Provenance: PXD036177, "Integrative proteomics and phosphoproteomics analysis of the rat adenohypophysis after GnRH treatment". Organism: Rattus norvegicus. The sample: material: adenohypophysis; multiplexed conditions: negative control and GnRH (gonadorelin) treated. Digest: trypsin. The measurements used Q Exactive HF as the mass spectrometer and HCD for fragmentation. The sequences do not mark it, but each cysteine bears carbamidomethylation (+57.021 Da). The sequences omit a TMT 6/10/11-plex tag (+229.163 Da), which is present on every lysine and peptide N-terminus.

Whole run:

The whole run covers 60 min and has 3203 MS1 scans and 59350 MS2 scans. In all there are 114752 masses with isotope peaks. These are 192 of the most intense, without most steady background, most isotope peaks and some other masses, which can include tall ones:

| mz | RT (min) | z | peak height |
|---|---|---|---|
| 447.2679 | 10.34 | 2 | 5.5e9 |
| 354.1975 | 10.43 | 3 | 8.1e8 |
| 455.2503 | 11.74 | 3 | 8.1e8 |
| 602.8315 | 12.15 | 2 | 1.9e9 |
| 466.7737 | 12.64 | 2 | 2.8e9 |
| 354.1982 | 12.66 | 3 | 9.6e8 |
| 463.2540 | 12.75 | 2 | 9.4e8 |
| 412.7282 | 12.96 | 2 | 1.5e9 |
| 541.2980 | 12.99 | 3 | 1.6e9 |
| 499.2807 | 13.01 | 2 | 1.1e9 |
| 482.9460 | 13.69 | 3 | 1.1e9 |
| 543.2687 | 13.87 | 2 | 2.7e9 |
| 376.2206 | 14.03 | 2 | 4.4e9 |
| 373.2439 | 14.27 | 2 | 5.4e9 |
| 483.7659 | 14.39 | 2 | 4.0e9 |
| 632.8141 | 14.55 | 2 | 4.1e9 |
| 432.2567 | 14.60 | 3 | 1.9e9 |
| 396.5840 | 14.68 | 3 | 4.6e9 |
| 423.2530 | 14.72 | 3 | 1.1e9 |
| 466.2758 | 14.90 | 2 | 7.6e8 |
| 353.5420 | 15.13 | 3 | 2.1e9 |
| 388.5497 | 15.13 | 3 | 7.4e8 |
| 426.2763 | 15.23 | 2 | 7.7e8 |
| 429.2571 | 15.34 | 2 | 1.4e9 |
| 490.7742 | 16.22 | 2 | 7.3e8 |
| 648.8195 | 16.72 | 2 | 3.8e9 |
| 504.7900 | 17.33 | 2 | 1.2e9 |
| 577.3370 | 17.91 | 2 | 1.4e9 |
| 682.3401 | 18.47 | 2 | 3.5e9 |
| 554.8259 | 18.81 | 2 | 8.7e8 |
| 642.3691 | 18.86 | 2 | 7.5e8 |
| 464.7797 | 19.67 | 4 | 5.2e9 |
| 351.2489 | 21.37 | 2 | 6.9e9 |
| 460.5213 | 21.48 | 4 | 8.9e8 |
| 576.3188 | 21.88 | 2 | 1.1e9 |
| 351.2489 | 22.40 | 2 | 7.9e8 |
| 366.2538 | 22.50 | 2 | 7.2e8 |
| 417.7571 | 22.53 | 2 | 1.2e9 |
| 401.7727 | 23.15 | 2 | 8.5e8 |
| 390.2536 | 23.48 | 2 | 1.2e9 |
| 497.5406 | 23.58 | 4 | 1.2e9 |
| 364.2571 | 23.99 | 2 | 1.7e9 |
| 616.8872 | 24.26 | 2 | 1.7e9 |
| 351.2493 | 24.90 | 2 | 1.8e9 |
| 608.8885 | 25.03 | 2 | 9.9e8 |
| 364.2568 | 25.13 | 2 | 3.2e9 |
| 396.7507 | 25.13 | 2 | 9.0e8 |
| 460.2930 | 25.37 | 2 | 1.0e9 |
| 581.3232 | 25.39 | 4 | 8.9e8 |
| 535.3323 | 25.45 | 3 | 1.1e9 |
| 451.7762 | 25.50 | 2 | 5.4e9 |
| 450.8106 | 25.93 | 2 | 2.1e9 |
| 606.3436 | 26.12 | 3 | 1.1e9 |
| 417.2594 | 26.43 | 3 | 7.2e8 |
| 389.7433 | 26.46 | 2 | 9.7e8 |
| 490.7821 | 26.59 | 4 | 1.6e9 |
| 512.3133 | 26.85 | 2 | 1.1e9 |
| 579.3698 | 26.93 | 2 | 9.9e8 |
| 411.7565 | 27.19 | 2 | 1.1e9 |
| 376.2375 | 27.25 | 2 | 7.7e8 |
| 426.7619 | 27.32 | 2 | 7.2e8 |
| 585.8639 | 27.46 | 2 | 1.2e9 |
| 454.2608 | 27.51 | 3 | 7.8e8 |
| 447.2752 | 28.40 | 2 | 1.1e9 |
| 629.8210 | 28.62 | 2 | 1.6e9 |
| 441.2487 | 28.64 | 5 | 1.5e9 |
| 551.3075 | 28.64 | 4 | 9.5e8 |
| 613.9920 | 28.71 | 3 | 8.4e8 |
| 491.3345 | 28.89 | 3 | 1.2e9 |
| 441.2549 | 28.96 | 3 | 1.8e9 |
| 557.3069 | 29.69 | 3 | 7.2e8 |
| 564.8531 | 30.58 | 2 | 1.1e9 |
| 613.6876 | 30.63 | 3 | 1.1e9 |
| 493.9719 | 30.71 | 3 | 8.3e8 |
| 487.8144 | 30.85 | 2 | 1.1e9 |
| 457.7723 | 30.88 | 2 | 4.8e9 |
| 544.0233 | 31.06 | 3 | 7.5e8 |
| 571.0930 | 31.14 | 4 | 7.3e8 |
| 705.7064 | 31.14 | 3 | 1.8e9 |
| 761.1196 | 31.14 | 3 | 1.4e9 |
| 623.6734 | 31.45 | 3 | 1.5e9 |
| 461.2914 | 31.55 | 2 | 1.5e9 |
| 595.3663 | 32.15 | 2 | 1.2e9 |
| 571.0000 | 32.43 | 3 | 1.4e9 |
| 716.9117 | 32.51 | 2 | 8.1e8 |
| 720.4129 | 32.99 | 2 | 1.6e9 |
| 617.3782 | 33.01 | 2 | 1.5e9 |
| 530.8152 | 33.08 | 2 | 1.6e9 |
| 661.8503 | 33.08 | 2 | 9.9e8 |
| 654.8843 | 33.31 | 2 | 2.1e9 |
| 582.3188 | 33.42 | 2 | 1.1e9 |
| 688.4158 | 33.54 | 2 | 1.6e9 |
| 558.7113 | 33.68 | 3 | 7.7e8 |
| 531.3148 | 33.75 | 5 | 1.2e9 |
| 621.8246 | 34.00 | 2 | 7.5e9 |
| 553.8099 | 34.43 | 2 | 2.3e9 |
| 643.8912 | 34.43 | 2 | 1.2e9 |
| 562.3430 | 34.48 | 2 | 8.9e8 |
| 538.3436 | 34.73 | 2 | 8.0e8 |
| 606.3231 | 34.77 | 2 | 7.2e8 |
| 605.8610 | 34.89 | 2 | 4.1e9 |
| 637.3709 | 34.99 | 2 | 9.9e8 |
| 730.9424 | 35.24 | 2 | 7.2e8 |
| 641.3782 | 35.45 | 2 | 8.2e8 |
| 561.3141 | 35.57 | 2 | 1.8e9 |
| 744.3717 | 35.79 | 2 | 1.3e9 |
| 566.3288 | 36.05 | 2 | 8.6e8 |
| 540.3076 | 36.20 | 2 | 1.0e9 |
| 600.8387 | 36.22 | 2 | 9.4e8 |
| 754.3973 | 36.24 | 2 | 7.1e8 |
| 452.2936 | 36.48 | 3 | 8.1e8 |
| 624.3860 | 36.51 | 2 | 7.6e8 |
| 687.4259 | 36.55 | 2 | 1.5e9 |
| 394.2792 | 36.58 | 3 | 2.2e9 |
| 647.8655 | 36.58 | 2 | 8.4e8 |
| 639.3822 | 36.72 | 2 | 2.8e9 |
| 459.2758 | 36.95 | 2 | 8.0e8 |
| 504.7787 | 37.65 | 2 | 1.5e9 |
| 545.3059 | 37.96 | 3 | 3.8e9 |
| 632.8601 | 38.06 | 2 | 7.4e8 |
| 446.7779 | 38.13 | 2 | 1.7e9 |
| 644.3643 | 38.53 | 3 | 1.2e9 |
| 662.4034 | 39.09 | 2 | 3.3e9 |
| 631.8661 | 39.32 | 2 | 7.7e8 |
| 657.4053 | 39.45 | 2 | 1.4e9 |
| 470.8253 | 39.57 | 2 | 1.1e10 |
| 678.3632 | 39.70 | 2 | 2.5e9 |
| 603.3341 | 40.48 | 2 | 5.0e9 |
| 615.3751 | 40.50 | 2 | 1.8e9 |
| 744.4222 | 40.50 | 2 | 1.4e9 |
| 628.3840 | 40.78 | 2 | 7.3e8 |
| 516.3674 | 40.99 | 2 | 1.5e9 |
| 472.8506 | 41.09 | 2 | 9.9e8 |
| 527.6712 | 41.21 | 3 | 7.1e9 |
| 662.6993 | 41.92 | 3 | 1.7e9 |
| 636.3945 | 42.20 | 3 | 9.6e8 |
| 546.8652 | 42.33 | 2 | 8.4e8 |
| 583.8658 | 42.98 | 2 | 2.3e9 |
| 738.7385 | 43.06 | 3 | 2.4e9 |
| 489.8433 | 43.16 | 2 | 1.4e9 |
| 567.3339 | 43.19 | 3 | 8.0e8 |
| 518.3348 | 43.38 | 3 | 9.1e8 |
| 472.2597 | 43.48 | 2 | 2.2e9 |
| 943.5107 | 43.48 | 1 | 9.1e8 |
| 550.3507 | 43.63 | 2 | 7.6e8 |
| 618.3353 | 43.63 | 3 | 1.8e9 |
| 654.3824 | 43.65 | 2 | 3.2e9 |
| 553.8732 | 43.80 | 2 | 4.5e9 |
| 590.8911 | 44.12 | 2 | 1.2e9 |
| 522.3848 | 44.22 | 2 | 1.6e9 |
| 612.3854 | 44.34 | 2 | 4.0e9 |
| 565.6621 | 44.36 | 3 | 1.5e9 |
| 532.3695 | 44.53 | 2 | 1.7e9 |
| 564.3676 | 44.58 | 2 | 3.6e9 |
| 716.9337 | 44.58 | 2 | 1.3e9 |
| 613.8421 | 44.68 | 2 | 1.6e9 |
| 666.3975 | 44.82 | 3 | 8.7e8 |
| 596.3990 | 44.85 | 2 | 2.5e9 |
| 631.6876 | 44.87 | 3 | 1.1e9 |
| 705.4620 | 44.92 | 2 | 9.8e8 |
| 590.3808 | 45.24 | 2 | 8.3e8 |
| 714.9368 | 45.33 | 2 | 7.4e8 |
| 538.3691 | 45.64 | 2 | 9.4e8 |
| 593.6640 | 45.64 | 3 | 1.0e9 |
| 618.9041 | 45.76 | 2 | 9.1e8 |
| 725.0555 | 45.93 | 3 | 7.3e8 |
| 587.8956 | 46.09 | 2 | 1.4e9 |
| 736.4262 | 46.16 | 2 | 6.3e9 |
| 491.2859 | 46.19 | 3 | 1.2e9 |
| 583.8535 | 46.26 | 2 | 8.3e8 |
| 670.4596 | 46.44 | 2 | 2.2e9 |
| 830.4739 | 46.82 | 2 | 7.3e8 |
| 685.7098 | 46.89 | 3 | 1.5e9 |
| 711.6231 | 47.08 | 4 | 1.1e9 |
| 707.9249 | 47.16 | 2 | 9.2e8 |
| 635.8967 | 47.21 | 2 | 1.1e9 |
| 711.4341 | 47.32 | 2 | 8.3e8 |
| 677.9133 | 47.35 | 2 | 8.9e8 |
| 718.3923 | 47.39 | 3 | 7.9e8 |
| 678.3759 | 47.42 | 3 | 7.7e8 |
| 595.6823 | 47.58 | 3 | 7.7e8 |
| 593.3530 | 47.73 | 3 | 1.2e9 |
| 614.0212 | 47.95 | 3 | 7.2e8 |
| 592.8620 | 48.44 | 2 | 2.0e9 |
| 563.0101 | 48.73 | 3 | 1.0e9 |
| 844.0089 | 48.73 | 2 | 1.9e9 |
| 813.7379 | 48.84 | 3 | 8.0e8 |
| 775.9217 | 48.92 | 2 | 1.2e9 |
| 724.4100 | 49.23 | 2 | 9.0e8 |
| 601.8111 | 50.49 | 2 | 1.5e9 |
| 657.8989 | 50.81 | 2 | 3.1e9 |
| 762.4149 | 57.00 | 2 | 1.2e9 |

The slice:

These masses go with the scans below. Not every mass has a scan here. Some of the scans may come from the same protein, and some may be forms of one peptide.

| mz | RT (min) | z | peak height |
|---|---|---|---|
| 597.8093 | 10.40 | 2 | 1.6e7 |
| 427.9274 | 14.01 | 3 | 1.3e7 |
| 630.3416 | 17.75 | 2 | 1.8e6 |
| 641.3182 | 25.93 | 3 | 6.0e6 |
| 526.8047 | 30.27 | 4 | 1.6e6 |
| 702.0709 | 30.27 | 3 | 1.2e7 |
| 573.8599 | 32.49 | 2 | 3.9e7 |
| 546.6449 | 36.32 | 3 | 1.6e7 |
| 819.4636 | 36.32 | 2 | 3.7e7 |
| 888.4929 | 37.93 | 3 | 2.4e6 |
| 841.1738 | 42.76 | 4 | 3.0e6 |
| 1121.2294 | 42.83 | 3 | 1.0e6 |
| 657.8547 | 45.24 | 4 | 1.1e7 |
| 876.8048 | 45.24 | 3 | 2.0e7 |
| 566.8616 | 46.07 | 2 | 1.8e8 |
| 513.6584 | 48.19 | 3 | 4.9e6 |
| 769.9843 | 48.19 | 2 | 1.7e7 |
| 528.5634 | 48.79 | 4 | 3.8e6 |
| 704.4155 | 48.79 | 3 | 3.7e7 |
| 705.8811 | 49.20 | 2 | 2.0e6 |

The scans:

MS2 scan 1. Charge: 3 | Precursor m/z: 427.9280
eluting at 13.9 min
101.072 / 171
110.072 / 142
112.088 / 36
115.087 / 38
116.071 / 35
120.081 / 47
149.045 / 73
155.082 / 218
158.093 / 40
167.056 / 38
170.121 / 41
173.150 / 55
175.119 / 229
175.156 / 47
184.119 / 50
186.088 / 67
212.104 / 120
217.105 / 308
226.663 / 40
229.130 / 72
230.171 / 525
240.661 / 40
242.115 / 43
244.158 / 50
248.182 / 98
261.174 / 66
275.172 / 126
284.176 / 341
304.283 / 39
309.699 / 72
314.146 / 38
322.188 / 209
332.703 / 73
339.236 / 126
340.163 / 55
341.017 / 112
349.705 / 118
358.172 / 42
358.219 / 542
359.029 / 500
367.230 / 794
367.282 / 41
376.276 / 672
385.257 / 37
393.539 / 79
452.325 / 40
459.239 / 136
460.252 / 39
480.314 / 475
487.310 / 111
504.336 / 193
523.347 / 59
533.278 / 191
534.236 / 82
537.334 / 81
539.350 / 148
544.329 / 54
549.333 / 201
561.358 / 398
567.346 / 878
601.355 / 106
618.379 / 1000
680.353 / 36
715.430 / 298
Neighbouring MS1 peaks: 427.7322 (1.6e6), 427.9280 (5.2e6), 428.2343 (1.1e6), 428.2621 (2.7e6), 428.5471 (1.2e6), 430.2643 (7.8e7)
Matches:
1. HLSPGGQK | secure
From: Leukocyte receptor cluster member 4 (Mboat7, B5DFK0)
Fragment assignments:
| m/z | ion |
|---|---|
| 101.072 | imm(Q) |
| 110.072 | imm(H) |
| 155.082 | internal PG |
| 158.093 | internal GQ-CO |
| 184.119 | b1++ |
| 186.088 | internal GQ |
| 212.104 | internal PGG |
| 230.171 | intact tag |
| 240.661 | b2++ |
| 242.115 | internal SPG |
| 244.158 | y2-NH3++ |
| 275.172 | b3-H2O++ |
| 284.176 | b3++ |
| 332.703 | b4++ |
| 339.236 | a1 |
| 340.163 | internal PGGQ |
| 349.705 | y5-NH3++ |
| 358.219 | y5++ |
| 367.230 | b1 |
| 376.276 | y1 |
| 480.314 | b2 |
| 487.310 | y2-NH3 |
| 504.336 | y2 |
| 539.350 | a3 |
| 544.329 | y3-NH3 |
| 549.333 | b3-H2O |
| 561.358 | y3 |
| 567.346 | b3 |
| 601.355 | y4-NH3 |
| 618.379 | y4 |
| 715.430 | y5 |

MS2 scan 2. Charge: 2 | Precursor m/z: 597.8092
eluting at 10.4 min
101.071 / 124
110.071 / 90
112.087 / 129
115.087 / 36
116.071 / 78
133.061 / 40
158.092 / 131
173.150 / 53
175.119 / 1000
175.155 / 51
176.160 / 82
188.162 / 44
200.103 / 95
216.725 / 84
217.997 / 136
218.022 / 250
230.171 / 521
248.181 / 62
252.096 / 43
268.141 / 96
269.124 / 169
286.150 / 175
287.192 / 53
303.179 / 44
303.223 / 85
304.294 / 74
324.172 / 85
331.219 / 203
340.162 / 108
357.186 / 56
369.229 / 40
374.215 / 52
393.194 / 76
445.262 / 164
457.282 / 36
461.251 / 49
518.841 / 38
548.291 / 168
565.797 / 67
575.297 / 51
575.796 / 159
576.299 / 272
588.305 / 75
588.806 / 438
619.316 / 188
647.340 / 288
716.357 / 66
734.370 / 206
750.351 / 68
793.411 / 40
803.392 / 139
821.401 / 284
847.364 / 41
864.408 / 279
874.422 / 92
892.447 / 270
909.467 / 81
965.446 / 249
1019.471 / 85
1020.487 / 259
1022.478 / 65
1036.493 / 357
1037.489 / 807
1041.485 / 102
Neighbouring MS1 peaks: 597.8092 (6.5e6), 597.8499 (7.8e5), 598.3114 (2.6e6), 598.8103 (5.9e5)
Matches:
1. TNMASSAQR | secure
From: Centrin 2 (Cetn2, G3V9W0)
Fragment assignments:
| m/z | ion |
|---|---|
| 101.071 | imm(Q) |
| 112.087 | imm(R-NH3) |
| 158.092 | y1-NH3 |
| 175.119 | y1 |
| 200.103 | internal AQ |
| 230.171 | intact tag |
| 286.150 | y2-NH3 |
| 303.179 | y2 |
| 303.223 | a1 |
| 331.219 | b1 |
| 357.186 | y3-NH3 |
| 374.215 | y3 |
| 445.262 | b2 |
| 461.251 | y4 |
| 576.299 | b3 |
| 588.806 | precursor-H2O++ |
| 619.316 | y6 |
| 647.340 | b4 |
| 716.357 | b5-H2O |
| 734.370 | b5 |
| 750.351 | y7 |
| 793.411 | a6 |
| 803.392 | b6-H2O |
| 821.401 | b6 |
| 847.364 | y8-NH3 |
| 864.408 | y8 |
| 874.422 | b7-H2O |
| 892.447 | b7 |
| 1020.487 | b8 |

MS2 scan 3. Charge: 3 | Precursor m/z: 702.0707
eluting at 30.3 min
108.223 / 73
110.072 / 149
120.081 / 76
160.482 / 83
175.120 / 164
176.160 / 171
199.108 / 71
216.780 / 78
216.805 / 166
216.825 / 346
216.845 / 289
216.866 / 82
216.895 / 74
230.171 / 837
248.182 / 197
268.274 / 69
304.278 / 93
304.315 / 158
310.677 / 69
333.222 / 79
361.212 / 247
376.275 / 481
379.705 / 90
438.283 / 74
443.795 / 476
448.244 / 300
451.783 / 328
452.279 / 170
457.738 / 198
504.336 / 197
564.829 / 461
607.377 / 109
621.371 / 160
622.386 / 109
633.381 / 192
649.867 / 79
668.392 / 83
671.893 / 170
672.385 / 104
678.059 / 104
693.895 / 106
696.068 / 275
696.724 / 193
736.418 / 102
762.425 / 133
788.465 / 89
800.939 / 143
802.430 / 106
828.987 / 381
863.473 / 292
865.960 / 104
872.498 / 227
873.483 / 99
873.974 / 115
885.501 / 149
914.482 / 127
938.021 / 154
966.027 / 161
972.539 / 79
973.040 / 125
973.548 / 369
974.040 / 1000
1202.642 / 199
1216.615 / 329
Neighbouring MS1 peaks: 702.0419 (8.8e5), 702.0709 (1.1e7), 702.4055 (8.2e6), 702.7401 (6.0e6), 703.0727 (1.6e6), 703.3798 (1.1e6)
Matches:
1. MSPKPELTEEQK | secure
From: Centrin 2 (Cetn2, G3V9W0)
Fragment assignments:
| m/z | ion |
|---|---|
| 230.171 | intact tag |
| 333.222 | a1 |
| 361.212 | b1 |
| 376.275 | y1 |
| 448.244 | b2 |
| 451.783 | b4++ |
| 504.336 | y2 |
| 564.829 | b6++ |
| 621.371 | b7++ |
| 633.381 | y3 |
| 671.893 | b8++ |
| 696.068 | precursor-H2O+++ |
| 736.418 | b9++ |
| 762.425 | y4 |
| 800.939 | b10++ |
| 828.987 | y10++ |
| 863.473 | y5 |
| 872.498 | y11++ |
| 1202.642 | y8 |

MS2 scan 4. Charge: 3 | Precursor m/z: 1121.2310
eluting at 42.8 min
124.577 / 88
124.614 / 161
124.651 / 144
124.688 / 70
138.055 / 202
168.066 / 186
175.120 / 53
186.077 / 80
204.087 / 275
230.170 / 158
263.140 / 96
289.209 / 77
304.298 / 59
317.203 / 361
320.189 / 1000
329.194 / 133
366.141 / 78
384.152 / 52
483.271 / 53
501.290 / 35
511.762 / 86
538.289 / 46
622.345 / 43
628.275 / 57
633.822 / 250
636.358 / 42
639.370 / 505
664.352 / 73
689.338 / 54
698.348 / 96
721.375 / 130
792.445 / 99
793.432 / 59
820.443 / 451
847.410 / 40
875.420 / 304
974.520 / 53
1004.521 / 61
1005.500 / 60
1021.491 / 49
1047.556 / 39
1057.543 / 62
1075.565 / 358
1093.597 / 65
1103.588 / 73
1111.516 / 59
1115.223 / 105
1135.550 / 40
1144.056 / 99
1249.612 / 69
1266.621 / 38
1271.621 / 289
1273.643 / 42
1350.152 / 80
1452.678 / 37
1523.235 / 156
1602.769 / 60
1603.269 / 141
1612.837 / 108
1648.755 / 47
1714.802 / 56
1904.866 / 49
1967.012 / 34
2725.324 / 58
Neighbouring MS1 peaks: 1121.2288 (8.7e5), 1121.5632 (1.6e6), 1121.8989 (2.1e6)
Matches:
1. SPSYGVPSAPPTLEGPAEEPFPGGGDGPRPGR | probable
From: Mitochondrial outer membrane protein SLC25A46 (Slc25a46, Q5EB62)
Fragment assignments:
| m/z | ion |
|---|---|
| 175.120 | y1 |
| 230.170 | intact tag |
| 289.209 | a1 |
| 317.203 | b1 |
| 320.189 | y6++ |
| 329.194 | y3 |
| 384.152 | internal PGGGD |
| 483.271 | b3-H2O |
| 501.290 | b3 |
| 511.762 | y11++ |
| 538.289 | internal PPTLE |
| 622.345 | y6-NH3 |
| 633.822 | y13++ |
| 636.358 | a4 |
| 639.370 | y6 |
| 664.352 | b4 |
| 689.338 | y14-H2O++ |
| 698.348 | y14++ |
| 721.375 | b5 |
| 792.445 | a6 |
| 820.443 | b6 |
| 875.420 | y18++ |
| 1004.521 | b8 |
| 1005.500 | y11-NH3 |
| 1057.543 | b9-H2O |
| 1075.565 | b9 |
| 1115.223 | precursor-H2O+++ |
| 1135.550 | y23-NH3++ |
| 1144.056 | y23++ |
| 1249.612 | y13-NH3 |
| 1266.621 | y13 |
| 1271.621 | y26++ |
| 1523.235 | y31++ |
| 1612.837 | b14 |
| 1967.012 | b18 |

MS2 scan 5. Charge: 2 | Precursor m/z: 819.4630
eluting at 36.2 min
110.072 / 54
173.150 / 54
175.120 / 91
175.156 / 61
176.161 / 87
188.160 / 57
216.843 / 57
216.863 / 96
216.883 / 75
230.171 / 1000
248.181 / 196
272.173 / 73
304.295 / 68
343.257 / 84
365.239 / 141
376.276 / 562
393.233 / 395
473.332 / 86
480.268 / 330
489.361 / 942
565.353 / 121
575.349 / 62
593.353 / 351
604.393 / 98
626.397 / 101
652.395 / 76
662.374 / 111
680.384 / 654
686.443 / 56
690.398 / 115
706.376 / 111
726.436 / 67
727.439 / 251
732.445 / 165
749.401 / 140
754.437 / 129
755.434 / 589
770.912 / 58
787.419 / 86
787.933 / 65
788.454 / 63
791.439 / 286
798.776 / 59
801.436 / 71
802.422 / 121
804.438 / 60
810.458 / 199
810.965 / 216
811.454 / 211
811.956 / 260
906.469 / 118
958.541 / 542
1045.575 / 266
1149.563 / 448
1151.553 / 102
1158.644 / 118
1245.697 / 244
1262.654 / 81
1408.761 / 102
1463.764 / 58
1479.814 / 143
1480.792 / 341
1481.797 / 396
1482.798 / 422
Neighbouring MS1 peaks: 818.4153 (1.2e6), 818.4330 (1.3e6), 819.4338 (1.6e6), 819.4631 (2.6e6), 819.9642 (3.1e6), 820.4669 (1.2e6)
Matches:
1. YSLSPEQDIK | secure
From: Acyl-CoA thioesterase 9 (Acot9, Q5U2X8)
Fragment assignments:
| m/z | ion |
|---|---|
| 230.171 | intact tag |
| 365.239 | a1 |
| 376.276 | y1 |
| 393.233 | b1 |
| 480.268 | b2 |
| 489.361 | y2 |
| 565.353 | a3 |
| 575.349 | b3-H2O |
| 593.353 | b3 |
| 604.393 | y3 |
| 662.374 | b4-H2O |
| 680.384 | b4 |
| 732.445 | y4 |
| 810.458 | precursor-H2O++ |
| 810.965 | precursor-H2O++ iso1 |
| 906.469 | b6 |
| 958.541 | y6 |
| 1045.575 | y7 |
| 1149.563 | b8 |
| 1158.644 | y8 |
| 1245.697 | y9 |
| 1262.654 | b9 |

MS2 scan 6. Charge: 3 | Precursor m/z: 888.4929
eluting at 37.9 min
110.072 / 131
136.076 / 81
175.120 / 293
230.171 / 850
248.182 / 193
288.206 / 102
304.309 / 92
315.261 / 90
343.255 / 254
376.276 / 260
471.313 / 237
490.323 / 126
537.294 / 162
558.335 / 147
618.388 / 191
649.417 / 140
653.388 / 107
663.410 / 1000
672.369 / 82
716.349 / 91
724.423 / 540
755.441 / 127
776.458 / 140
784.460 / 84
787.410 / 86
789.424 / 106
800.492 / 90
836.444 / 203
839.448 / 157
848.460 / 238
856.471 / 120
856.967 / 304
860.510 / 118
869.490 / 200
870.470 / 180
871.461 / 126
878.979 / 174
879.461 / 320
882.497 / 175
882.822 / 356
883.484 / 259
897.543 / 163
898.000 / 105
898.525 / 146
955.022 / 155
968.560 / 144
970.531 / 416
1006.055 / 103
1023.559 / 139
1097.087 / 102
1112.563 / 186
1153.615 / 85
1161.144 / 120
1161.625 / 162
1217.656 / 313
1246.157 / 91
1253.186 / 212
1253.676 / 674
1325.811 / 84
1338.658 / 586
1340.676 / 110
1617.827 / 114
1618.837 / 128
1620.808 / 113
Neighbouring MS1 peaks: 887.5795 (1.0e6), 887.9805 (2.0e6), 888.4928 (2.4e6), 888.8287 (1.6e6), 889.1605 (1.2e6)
Matches:
1. LQFHNVKPECLDAYNK | secure
From: Glioblastoma amplified sequence (Nipsnap2, Q5RK08)
Fragment assignments:
| m/z | ion |
|---|---|
| 110.072 | imm(H) |
| 136.076 | imm(Y) |
| 230.171 | intact tag |
| 315.261 | a1 |
| 343.255 | b1 |
| 376.276 | y1 |
| 471.313 | b2 |
| 490.323 | y2 |
| 618.388 | b3 |
| 653.388 | y3 |
| 663.410 | b7++ |
| 724.423 | y4 |
| 755.441 | b4 |
| 776.458 | b9++ |
| 839.448 | y5 |
| 848.460 | y10++ |
| 856.471 | b10++ |
| 869.490 | b5 |
| 882.497 | precursor-H2O+++ |
| 882.822 | precursor-NH3+++ |
| 898.000 | y11++ |
| 955.022 | y12++ |
| 968.560 | b6 |
| 970.531 | b12++ |
| 1006.055 | b13++ |
| 1023.559 | y13++ |
| 1097.087 | y14++ |
| 1112.563 | y7 |
| 1325.811 | b7 |
| 1338.658 | y9 |

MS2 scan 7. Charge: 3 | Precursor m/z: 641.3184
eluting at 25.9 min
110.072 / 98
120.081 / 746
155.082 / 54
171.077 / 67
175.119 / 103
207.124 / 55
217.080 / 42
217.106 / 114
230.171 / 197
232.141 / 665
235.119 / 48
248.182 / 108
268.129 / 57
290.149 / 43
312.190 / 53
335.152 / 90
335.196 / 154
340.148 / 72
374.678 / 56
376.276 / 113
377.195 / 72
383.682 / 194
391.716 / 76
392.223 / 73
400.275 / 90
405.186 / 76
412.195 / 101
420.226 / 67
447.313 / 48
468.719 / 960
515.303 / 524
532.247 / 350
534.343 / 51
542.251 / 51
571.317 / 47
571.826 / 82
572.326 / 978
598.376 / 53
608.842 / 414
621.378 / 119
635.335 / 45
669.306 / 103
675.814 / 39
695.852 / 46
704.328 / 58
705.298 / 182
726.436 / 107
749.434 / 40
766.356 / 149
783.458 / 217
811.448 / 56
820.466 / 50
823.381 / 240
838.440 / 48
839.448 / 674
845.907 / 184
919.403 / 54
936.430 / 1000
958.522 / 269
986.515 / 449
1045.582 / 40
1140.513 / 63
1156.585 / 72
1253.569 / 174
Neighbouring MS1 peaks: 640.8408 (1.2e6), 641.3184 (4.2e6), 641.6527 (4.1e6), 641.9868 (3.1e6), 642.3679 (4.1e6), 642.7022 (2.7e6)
Matches:
1. GLDGPP[+15.9949]GFP[+15.9949]GPHGQDGR | probable
From: Collagen type IV alpha 4 chain (Col4a4, A0A8I6A9Z5)
Fragment assignments:
| m/z | ion |
|---|---|
| 110.072 | imm(H) |
| 120.081 | imm(F) |
| 155.082 | internal GP |
| 171.077 | internal P[+15.9949]G |
| 175.119 | y1 |
| 207.124 | internal PH-CO |
| 230.171 | intact tag |
| 232.141 | y2 |
| 235.119 | internal PH |
| 268.129 | internal GPP[+15.9949] |
| 374.678 | y7-H2O++ |
| 383.682 | y7++ |
| 400.275 | b2 |
| 405.186 | internal P[+15.9949]GPH |
| 412.195 | y8++ |
| 468.719 | y9++ |
| 515.303 | b3 |
| 532.247 | y5 |
| 542.251 | y10++ |
| 572.326 | b4 |
| 669.306 | y6 |
| 675.814 | y13++ |
| 695.852 | b12++ |
| 704.328 | y14++ |
| 766.356 | y7 |
| 811.448 | a7 |
| 823.381 | y8 |
| 839.448 | b7 |
| 845.907 | b15++ |
| 919.403 | y9-NH3 |
| 936.430 | y9 |
| 958.522 | a8 |
| 986.515 | b8 |
| 1140.513 | y11 |
| 1156.585 | b10 |
| 1253.569 | y12 |

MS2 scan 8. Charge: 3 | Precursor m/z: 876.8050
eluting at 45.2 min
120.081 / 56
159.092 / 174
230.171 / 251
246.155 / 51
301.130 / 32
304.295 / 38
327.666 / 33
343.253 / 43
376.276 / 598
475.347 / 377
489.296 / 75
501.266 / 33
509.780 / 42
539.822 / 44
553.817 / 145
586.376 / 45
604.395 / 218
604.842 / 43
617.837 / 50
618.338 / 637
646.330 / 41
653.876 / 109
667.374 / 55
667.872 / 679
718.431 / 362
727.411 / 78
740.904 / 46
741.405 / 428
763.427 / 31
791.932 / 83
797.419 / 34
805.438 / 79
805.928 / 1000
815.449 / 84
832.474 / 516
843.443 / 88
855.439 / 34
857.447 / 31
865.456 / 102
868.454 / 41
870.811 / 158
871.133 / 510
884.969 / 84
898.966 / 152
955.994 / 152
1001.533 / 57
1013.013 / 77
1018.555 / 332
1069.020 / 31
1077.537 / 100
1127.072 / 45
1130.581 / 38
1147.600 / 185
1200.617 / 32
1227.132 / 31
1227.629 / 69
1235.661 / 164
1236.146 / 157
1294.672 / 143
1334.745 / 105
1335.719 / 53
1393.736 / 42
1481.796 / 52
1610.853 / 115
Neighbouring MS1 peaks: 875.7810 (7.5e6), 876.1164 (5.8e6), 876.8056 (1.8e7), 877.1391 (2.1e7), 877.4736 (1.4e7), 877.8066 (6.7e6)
Matches:
1. FKNEEEVFEWNNEVK | secure
From: Alpha-aminoadipic semialdehyde dehydrogenase (Aldh7a1, Q64057)
Fragment assignments:
| m/z | ion |
|---|---|
| 120.081 | imm(F) |
| 159.092 | imm(W) |
| 230.171 | intact tag |
| 301.130 | internal WN |
| 376.276 | y1 |
| 475.347 | y2 |
| 489.296 | b4++ |
| 501.266 | y6-NH3++ |
| 509.780 | y6++ |
| 553.817 | b5++ |
| 586.376 | y3-H2O |
| 604.395 | y3 |
| 618.338 | b6++ |
| 667.872 | b7++ |
| 718.431 | y4 |
| 741.405 | b8++ |
| 797.419 | b9-NH3++ |
| 805.928 | b9++ |
| 815.449 | y5-NH3 |
| 832.474 | y5 |
| 870.811 | precursor-H2O+++ |
| 871.133 | precursor-NH3+++ |
| 898.966 | b10++ |
| 955.994 | b11++ |
| 1001.533 | y6-NH3 |
| 1013.013 | b12++ |
| 1018.555 | y6 |
| 1069.020 | b13-NH3++ |
| 1077.537 | b13++ |
| 1127.072 | b14++ |
| 1130.581 | y7-NH3 |
| 1147.600 | y7 |
| 1235.661 | b6 |
| 1294.672 | y8 |
| 1334.745 | b7 |
| 1393.736 | y9 |
| 1481.796 | b8 |
| 1610.853 | b9 |

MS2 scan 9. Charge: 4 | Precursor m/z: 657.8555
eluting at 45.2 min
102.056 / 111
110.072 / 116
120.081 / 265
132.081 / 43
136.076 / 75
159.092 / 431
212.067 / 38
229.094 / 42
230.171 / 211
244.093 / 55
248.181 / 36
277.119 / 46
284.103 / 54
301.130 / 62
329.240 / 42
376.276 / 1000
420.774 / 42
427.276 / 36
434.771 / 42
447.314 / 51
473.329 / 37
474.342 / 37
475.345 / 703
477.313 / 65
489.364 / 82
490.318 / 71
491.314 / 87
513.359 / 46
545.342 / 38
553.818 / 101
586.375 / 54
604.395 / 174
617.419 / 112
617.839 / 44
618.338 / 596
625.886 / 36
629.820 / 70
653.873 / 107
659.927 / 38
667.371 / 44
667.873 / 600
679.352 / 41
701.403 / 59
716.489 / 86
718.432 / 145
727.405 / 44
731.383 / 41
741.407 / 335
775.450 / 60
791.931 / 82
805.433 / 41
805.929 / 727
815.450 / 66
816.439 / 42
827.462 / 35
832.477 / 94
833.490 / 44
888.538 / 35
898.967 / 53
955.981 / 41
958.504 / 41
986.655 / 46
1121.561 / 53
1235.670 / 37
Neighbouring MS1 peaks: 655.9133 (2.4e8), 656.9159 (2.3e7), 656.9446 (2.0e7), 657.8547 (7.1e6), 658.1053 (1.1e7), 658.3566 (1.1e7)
The same neutral mass as scan 8, at another charge and at about the same time. Shared peaks include that scan's b7++, b8++, b9++, b10++, y1, y2, y4 and y5.
Matches:
1. FKNEEEVFEWNNEVK | secure
From: Alpha-aminoadipic semialdehyde dehydrogenase (Aldh7a1, Q64057)
Fragment assignments:
| m/z | ion |
|---|---|
| 102.056 | imm(E) |
| 120.081 | imm(F) |
| 159.092 | imm(W) |
| 229.094 | internal NN |
| 230.171 | intact tag |
| 244.093 | internal NE |
| 277.119 | internal FE |
| 301.130 | internal WN |
| 376.276 | y1 |
| 475.345 | y2 |
| 553.818 | b5++ |
| 586.375 | y3-H2O |
| 618.338 | b6++ |
| 667.873 | b7++ |
| 701.403 | y4-NH3 |
| 716.489 | b2-H2O |
| 718.432 | y4 |
| 741.407 | b8++ |
| 805.929 | b9++ |
| 815.450 | y5-NH3 |
| 832.477 | y5 |
| 898.967 | b10++ |
| 1235.670 | b6 |
Probable co-eluting peptide: GLLPGCMYHVQLK/3 at m/z 658.71, with y2 489.364, b3 513.359, y3 617.419, b6 827.462, b7 958.504

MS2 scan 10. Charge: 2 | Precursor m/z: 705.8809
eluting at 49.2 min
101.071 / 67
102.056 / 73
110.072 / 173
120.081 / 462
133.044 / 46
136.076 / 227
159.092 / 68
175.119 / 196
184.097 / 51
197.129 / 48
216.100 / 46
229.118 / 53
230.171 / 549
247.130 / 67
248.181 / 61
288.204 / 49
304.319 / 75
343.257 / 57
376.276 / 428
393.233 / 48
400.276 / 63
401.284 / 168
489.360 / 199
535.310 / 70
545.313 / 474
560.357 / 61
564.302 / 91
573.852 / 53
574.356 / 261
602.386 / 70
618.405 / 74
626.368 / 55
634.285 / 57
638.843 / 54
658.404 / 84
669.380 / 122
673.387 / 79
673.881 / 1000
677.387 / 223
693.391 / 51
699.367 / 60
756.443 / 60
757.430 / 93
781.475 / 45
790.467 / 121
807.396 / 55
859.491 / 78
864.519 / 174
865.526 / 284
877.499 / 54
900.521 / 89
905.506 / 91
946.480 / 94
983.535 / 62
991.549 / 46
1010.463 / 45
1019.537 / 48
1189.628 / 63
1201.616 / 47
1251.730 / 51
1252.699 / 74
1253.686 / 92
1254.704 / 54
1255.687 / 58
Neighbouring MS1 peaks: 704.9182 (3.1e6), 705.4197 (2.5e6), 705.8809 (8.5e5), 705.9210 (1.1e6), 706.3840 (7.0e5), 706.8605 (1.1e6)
Matches:
1. EM[+15.9949]FLEDILR | probable
From: 3'-5' RNA helicase YTHDC2 (Ythdc2, A0A8I5ZKH1)
Fragment assignments:
| m/z | ion |
|---|---|
| 102.056 | imm(E) |
| 120.081 | imm(F) |
| 175.119 | y1 |
| 230.171 | intact tag |
| 288.204 | y2 |
| 401.284 | y3 |
| 673.881 | precursor-CH4SO++ |
| 905.506 | y7 |
| 1010.463 | b6 |

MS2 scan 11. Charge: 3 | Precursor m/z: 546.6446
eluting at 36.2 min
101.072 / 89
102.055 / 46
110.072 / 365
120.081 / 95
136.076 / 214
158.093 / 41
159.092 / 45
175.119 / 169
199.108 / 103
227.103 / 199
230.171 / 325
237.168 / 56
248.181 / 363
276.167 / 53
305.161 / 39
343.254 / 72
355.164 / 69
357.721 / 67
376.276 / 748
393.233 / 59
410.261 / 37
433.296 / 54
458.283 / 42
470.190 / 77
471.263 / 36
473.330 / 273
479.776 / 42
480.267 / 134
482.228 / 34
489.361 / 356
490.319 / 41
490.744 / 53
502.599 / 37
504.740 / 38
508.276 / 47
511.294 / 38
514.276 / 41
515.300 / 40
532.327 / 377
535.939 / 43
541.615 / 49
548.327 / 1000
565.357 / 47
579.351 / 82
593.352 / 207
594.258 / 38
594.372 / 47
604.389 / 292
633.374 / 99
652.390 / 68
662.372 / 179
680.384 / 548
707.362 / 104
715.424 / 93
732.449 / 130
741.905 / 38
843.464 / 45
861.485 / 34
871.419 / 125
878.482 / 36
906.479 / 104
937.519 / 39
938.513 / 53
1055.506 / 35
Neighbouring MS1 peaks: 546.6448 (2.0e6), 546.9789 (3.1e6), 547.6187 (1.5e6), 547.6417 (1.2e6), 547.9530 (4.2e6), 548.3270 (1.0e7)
Same neutral mass as scan 5, at another charge and at about the same time. Recurring here: scan 5's b2, b3, b4, b6, y1, y2, y3 and y4.
Matches:
1. YSLSPEQDIK | secure
From: Acyl-CoA thioesterase 9 (Acot9, Q5U2X8)
Fragment assignments:
| m/z | ion |
|---|---|
| 101.072 | imm(Q) |
| 102.055 | imm(E) |
| 136.076 | imm(Y) |
| 230.171 | intact tag |
| 355.164 | internal PEQ |
| 357.721 | y4-H2O++ |
| 376.276 | y1 |
| 393.233 | b1 |
| 470.190 | internal PEQD |
| 471.263 | y6-NH3++ |
| 479.776 | y6++ |
| 480.267 | b2 |
| 489.361 | y2 |
| 565.357 | a3 |
| 593.352 | b3 |
| 604.389 | y3 |
| 652.390 | a4 |
| 662.372 | b4-H2O |
| 680.384 | b4 |
| 715.424 | y4-NH3 |
| 732.449 | y4 |
| 861.485 | y5 |
| 878.482 | a6 |
| 906.479 | b6 |

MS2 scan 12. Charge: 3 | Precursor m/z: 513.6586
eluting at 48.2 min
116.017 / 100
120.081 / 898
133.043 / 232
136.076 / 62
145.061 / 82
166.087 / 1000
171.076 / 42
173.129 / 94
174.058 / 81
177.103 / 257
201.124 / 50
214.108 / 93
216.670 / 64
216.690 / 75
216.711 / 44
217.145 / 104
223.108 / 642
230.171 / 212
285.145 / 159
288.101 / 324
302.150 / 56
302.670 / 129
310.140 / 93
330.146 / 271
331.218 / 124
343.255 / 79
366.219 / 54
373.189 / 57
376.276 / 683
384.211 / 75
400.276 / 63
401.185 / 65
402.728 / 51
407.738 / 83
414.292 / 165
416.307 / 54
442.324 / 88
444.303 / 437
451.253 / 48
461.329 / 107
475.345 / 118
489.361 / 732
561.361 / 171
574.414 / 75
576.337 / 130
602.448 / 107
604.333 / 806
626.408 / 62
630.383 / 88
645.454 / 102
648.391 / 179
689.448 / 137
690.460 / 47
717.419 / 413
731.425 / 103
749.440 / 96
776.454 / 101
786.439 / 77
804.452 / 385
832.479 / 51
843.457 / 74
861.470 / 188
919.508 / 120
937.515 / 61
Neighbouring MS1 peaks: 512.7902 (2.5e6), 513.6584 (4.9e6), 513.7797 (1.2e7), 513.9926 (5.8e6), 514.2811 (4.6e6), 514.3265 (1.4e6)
Matches:
1. IAFSTTSLLK | secure
From: Acyl-CoA thioesterase 9 (Acot9, Q5U2X8)
Fragment assignments:
| m/z | ion |
|---|---|
| 120.081 | imm(F) |
| 230.171 | intact tag |
| 343.255 | b1 |
| 376.276 | y1 |
| 414.292 | b2 |
| 489.361 | y2 |
| 561.361 | b3 |
| 602.448 | y3 |
| 630.383 | b4-H2O |
| 648.391 | b4 |
| 731.425 | b5-H2O |
| 749.440 | b5 |
| 832.479 | b6-H2O |
| 919.508 | b7-H2O |
| 937.515 | b7 |

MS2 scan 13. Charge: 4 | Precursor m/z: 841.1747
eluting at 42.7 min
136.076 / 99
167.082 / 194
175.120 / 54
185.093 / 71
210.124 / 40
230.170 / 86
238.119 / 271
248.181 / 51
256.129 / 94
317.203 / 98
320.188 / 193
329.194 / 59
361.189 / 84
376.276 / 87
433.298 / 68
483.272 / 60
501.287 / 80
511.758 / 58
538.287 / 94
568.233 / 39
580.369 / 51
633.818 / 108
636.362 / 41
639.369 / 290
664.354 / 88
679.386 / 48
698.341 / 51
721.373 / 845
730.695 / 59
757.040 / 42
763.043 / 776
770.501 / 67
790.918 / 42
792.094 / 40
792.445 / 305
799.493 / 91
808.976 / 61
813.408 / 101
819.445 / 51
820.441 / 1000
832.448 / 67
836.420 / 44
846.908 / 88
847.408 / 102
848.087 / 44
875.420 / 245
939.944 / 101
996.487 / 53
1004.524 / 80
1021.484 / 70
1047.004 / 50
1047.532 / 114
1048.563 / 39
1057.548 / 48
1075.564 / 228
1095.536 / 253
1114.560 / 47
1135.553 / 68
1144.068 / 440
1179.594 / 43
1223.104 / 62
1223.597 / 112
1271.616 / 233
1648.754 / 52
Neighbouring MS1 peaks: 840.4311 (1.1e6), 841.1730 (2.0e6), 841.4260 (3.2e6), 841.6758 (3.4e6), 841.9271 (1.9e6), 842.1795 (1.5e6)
The same neutral mass as scan 4, in a different charge state and at about the same time. Recurring here: scan 4's y6, y6++, y11++, y13++, y14++, y18++, y23++ and y26++.
Matches:
1. SPSYGVPSAPPTLEGPAEEPFPGGGDGPRPGR | secure
From: Mitochondrial outer membrane protein SLC25A46 (Slc25a46, Q5EB62)
Fragment assignments:
| m/z | ion |
|---|---|
| 136.076 | imm(Y) |
| 167.082 | internal PS-H2O |
| 175.120 | y1 |
| 185.093 | internal PS |
| 230.170 | intact tag |
| 238.119 | internal PSA-H2O |
| 256.129 | internal PSA |
| 317.203 | b1 |
| 320.188 | y6++ |
| 329.194 | y3 |
| 483.272 | b3-H2O |
| 501.287 | b3 |
| 511.758 | y11++ |
| 538.287 | internal PPTLE |
| 633.818 | y13++ |
| 639.369 | y6 |
| 664.354 | b4 |
| 698.341 | y14++ |
| 721.373 | b5 |
| 730.695 | y22+++ |
| 763.043 | y23+++ |
| 792.445 | a6 |
| 820.441 | b6 |
| 846.908 | y17++ |
| 847.408 | y17++ iso1 |
| 848.087 | y26+++ |
| 875.420 | y18++ |
| 939.944 | y19++ |
| 996.487 | y20++ |
| 1004.524 | b8 |
| 1047.004 | y21++ |
| 1057.548 | b9-H2O |
| 1075.564 | b9 |
| 1095.536 | y22++ |
| 1135.553 | y23-NH3++ |
| 1144.068 | y23++ |
| 1179.594 | y24++ |
| 1223.104 | y25++ |
| 1223.597 | y25++ iso1 |
| 1271.616 | y26++ |

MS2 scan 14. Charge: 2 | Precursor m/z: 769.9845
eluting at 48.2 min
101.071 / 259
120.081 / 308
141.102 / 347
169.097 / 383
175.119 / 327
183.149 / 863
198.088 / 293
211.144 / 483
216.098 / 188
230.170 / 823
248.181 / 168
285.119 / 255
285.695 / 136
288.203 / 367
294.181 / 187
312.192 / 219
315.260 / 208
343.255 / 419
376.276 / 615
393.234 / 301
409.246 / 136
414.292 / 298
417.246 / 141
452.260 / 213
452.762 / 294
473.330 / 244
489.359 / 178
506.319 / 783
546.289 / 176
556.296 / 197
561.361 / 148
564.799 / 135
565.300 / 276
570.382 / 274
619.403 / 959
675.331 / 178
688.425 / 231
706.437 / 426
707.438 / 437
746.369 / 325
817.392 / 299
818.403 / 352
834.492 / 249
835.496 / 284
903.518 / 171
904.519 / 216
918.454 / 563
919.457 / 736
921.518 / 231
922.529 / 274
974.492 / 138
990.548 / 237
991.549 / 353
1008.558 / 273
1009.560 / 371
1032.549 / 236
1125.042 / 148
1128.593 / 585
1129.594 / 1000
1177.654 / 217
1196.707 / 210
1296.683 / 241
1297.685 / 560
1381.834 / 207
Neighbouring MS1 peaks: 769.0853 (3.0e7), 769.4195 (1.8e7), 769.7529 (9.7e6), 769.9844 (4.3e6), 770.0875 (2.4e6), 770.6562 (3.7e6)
The same neutral mass as scan 12, in a different charge state and at about the same time. The peaks in common include scan 12's b1, b2, b3, y1 and y2.
Matches:
1. IAFSTTSLLK | probable
From: Acyl-CoA thioesterase 9 (Acot9, Q5U2X8)
Fragment assignments:
| m/z | ion |
|---|---|
| 120.081 | imm(F) |
| 230.170 | intact tag |
| 315.260 | a1 |
| 343.255 | b1 |
| 376.276 | y1 |
| 414.292 | b2 |
| 489.359 | y2 |
| 561.361 | b3 |
| 1196.707 | y9 |

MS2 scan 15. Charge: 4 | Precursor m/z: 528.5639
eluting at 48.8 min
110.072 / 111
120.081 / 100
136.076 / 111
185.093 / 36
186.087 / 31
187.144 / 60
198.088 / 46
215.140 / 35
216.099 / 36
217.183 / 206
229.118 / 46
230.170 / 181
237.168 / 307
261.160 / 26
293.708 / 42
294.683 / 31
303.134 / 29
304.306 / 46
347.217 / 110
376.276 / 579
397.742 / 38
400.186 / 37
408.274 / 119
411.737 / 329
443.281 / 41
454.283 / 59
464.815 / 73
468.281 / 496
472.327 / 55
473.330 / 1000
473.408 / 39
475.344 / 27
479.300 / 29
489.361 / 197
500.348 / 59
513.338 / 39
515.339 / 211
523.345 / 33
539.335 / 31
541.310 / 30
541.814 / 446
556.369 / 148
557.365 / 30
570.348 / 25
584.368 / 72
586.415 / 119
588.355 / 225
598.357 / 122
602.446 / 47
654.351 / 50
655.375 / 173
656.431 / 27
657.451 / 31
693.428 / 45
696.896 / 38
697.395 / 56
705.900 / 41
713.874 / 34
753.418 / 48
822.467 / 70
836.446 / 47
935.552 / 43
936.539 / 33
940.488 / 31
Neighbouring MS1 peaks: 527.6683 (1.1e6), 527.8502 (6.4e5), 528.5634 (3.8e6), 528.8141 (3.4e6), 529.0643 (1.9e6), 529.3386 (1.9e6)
Matches:
1. NVIHELFLNTLDPK | secure
From: Acyl-CoA thioesterase 9 (Acot9, Q5U2X8)
Fragment assignments:
| m/z | ion |
|---|---|
| 110.072 | imm(H) |
| 120.081 | imm(F) |
| 187.144 | internal TL-CO |
| 198.088 | internal NT-H2O |
| 215.140 | internal TL |
| 216.099 | internal NT |
| 229.118 | internal LD |
| 230.170 | intact tag |
| 237.168 | y2++ |
| 261.160 | internal LF |
| 294.683 | y3++ |
| 347.217 | b4++ |
| 376.276 | y1 |
| 411.737 | b5++ |
| 443.281 | b2 |
| 468.281 | b6++ |
| 473.330 | y2 |
| 539.335 | b3-NH3 |
| 541.814 | b7++ |
| 556.369 | b3 |
| 570.348 | y3-H2O |
| 588.355 | y3 |
| 598.357 | b8++ |
| 655.375 | b9++ |
| 693.428 | b4 |
| 696.896 | b10-H2O++ |
| 697.395 | b10-NH3++ |
| 705.900 | b10++ |
| 822.467 | b5 |
| 935.552 | b6 |

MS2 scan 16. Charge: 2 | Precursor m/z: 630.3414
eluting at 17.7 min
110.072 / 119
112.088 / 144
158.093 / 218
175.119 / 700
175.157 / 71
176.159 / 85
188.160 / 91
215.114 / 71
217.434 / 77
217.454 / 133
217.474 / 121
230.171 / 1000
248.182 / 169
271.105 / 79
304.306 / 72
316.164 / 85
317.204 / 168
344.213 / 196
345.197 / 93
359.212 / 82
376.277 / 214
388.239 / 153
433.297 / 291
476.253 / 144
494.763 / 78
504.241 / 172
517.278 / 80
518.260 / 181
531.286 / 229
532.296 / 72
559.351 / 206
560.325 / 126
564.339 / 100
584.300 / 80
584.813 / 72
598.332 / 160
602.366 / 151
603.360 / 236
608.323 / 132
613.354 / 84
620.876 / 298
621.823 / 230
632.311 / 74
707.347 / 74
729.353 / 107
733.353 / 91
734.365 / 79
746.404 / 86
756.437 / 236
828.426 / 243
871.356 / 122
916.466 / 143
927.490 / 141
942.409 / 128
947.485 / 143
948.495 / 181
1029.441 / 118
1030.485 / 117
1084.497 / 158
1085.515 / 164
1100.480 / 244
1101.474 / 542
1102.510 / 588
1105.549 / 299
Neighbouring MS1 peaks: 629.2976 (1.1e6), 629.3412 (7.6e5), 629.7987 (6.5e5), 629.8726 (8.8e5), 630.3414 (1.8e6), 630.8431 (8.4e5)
Matches:
1. NCPAGVVTGR | probable
From: Calcineurin-binding protein cabin-1 (Cabin1, O88480)
Fragment assignments:
| m/z | ion |
|---|---|
| 112.088 | imm(R-NH3) |
| 158.093 | y1-NH3 |
| 175.119 | y1 |
| 215.114 | y2-NH3 |
| 230.171 | intact tag |
| 316.164 | y3-NH3 |
| 344.213 | b1 |
| 476.253 | a2 |
| 504.241 | b2 |
| 621.823 | precursor-NH3++ |
| 729.353 | b5 |
| 756.437 | y8 |
| 828.426 | b6 |
| 916.466 | y9 |
| 927.490 | b7 |

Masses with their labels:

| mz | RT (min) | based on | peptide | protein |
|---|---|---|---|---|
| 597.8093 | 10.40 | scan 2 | TNMASSAQR | Cetn2 |
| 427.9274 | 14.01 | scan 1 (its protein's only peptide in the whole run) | HLSPGGQK | Mboat7 (rests on one peptide) |
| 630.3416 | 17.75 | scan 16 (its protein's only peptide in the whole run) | NCPAGVVTGR | Cabin1 (rests on one peptide) |
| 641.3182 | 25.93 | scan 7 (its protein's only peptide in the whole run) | GLDGPP[+15.9949]GFP[+15.9949]GPHGQDGR | Col4a4 (rests on one peptide) |
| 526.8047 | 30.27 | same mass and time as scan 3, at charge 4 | MSPKPELTEEQK | Cetn2 |
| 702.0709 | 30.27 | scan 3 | MSPKPELTEEQK | Cetn2 |
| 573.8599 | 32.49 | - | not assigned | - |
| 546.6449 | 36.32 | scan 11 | YSLSPEQDIK | Acot9 |
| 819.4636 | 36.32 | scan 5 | YSLSPEQDIK | Acot9 |
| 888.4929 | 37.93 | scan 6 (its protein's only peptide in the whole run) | LQFHNVKPECLDAYNK | Nipsnap2 (rests on one peptide) |
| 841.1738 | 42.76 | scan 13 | SPSYGVPSAPPTLEGPAEEPFPGGGDGPRPGR | Slc25a46 |
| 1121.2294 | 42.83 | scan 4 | SPSYGVPSAPPTLEGPAEEPFPGGGDGPRPGR | Slc25a46 |
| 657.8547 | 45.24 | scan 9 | FKNEEEVFEWNNEVK | Aldh7a1 |
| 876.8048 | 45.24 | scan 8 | FKNEEEVFEWNNEVK | Aldh7a1 |
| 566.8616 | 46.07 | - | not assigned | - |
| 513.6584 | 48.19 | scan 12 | IAFSTTSLLK | Acot9 |
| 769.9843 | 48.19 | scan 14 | IAFSTTSLLK | Acot9 |
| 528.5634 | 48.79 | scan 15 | NVIHELFLNTLDPK | Acot9 |
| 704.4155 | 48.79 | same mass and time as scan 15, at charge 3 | NVIHELFLNTLDPK | Acot9 |
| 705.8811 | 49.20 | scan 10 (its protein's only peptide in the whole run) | EM[+15.9949]FLEDILR | Ythdc2 (rests on one peptide) |

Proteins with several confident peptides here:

- Scans 2 and 3: 2 peptides of Centrin 2 (Cetn2, G3V9W0). These scans cover residues 171-179 and 182-193 of its 335 residues.
- Scans 5, 11, 12, 14 and 15: 3 peptides of Acyl-CoA thioesterase 9 (Acot9, Q5U2X8). These scans cover residues 156-165, 241-250 and 259-272 of its 439 residues.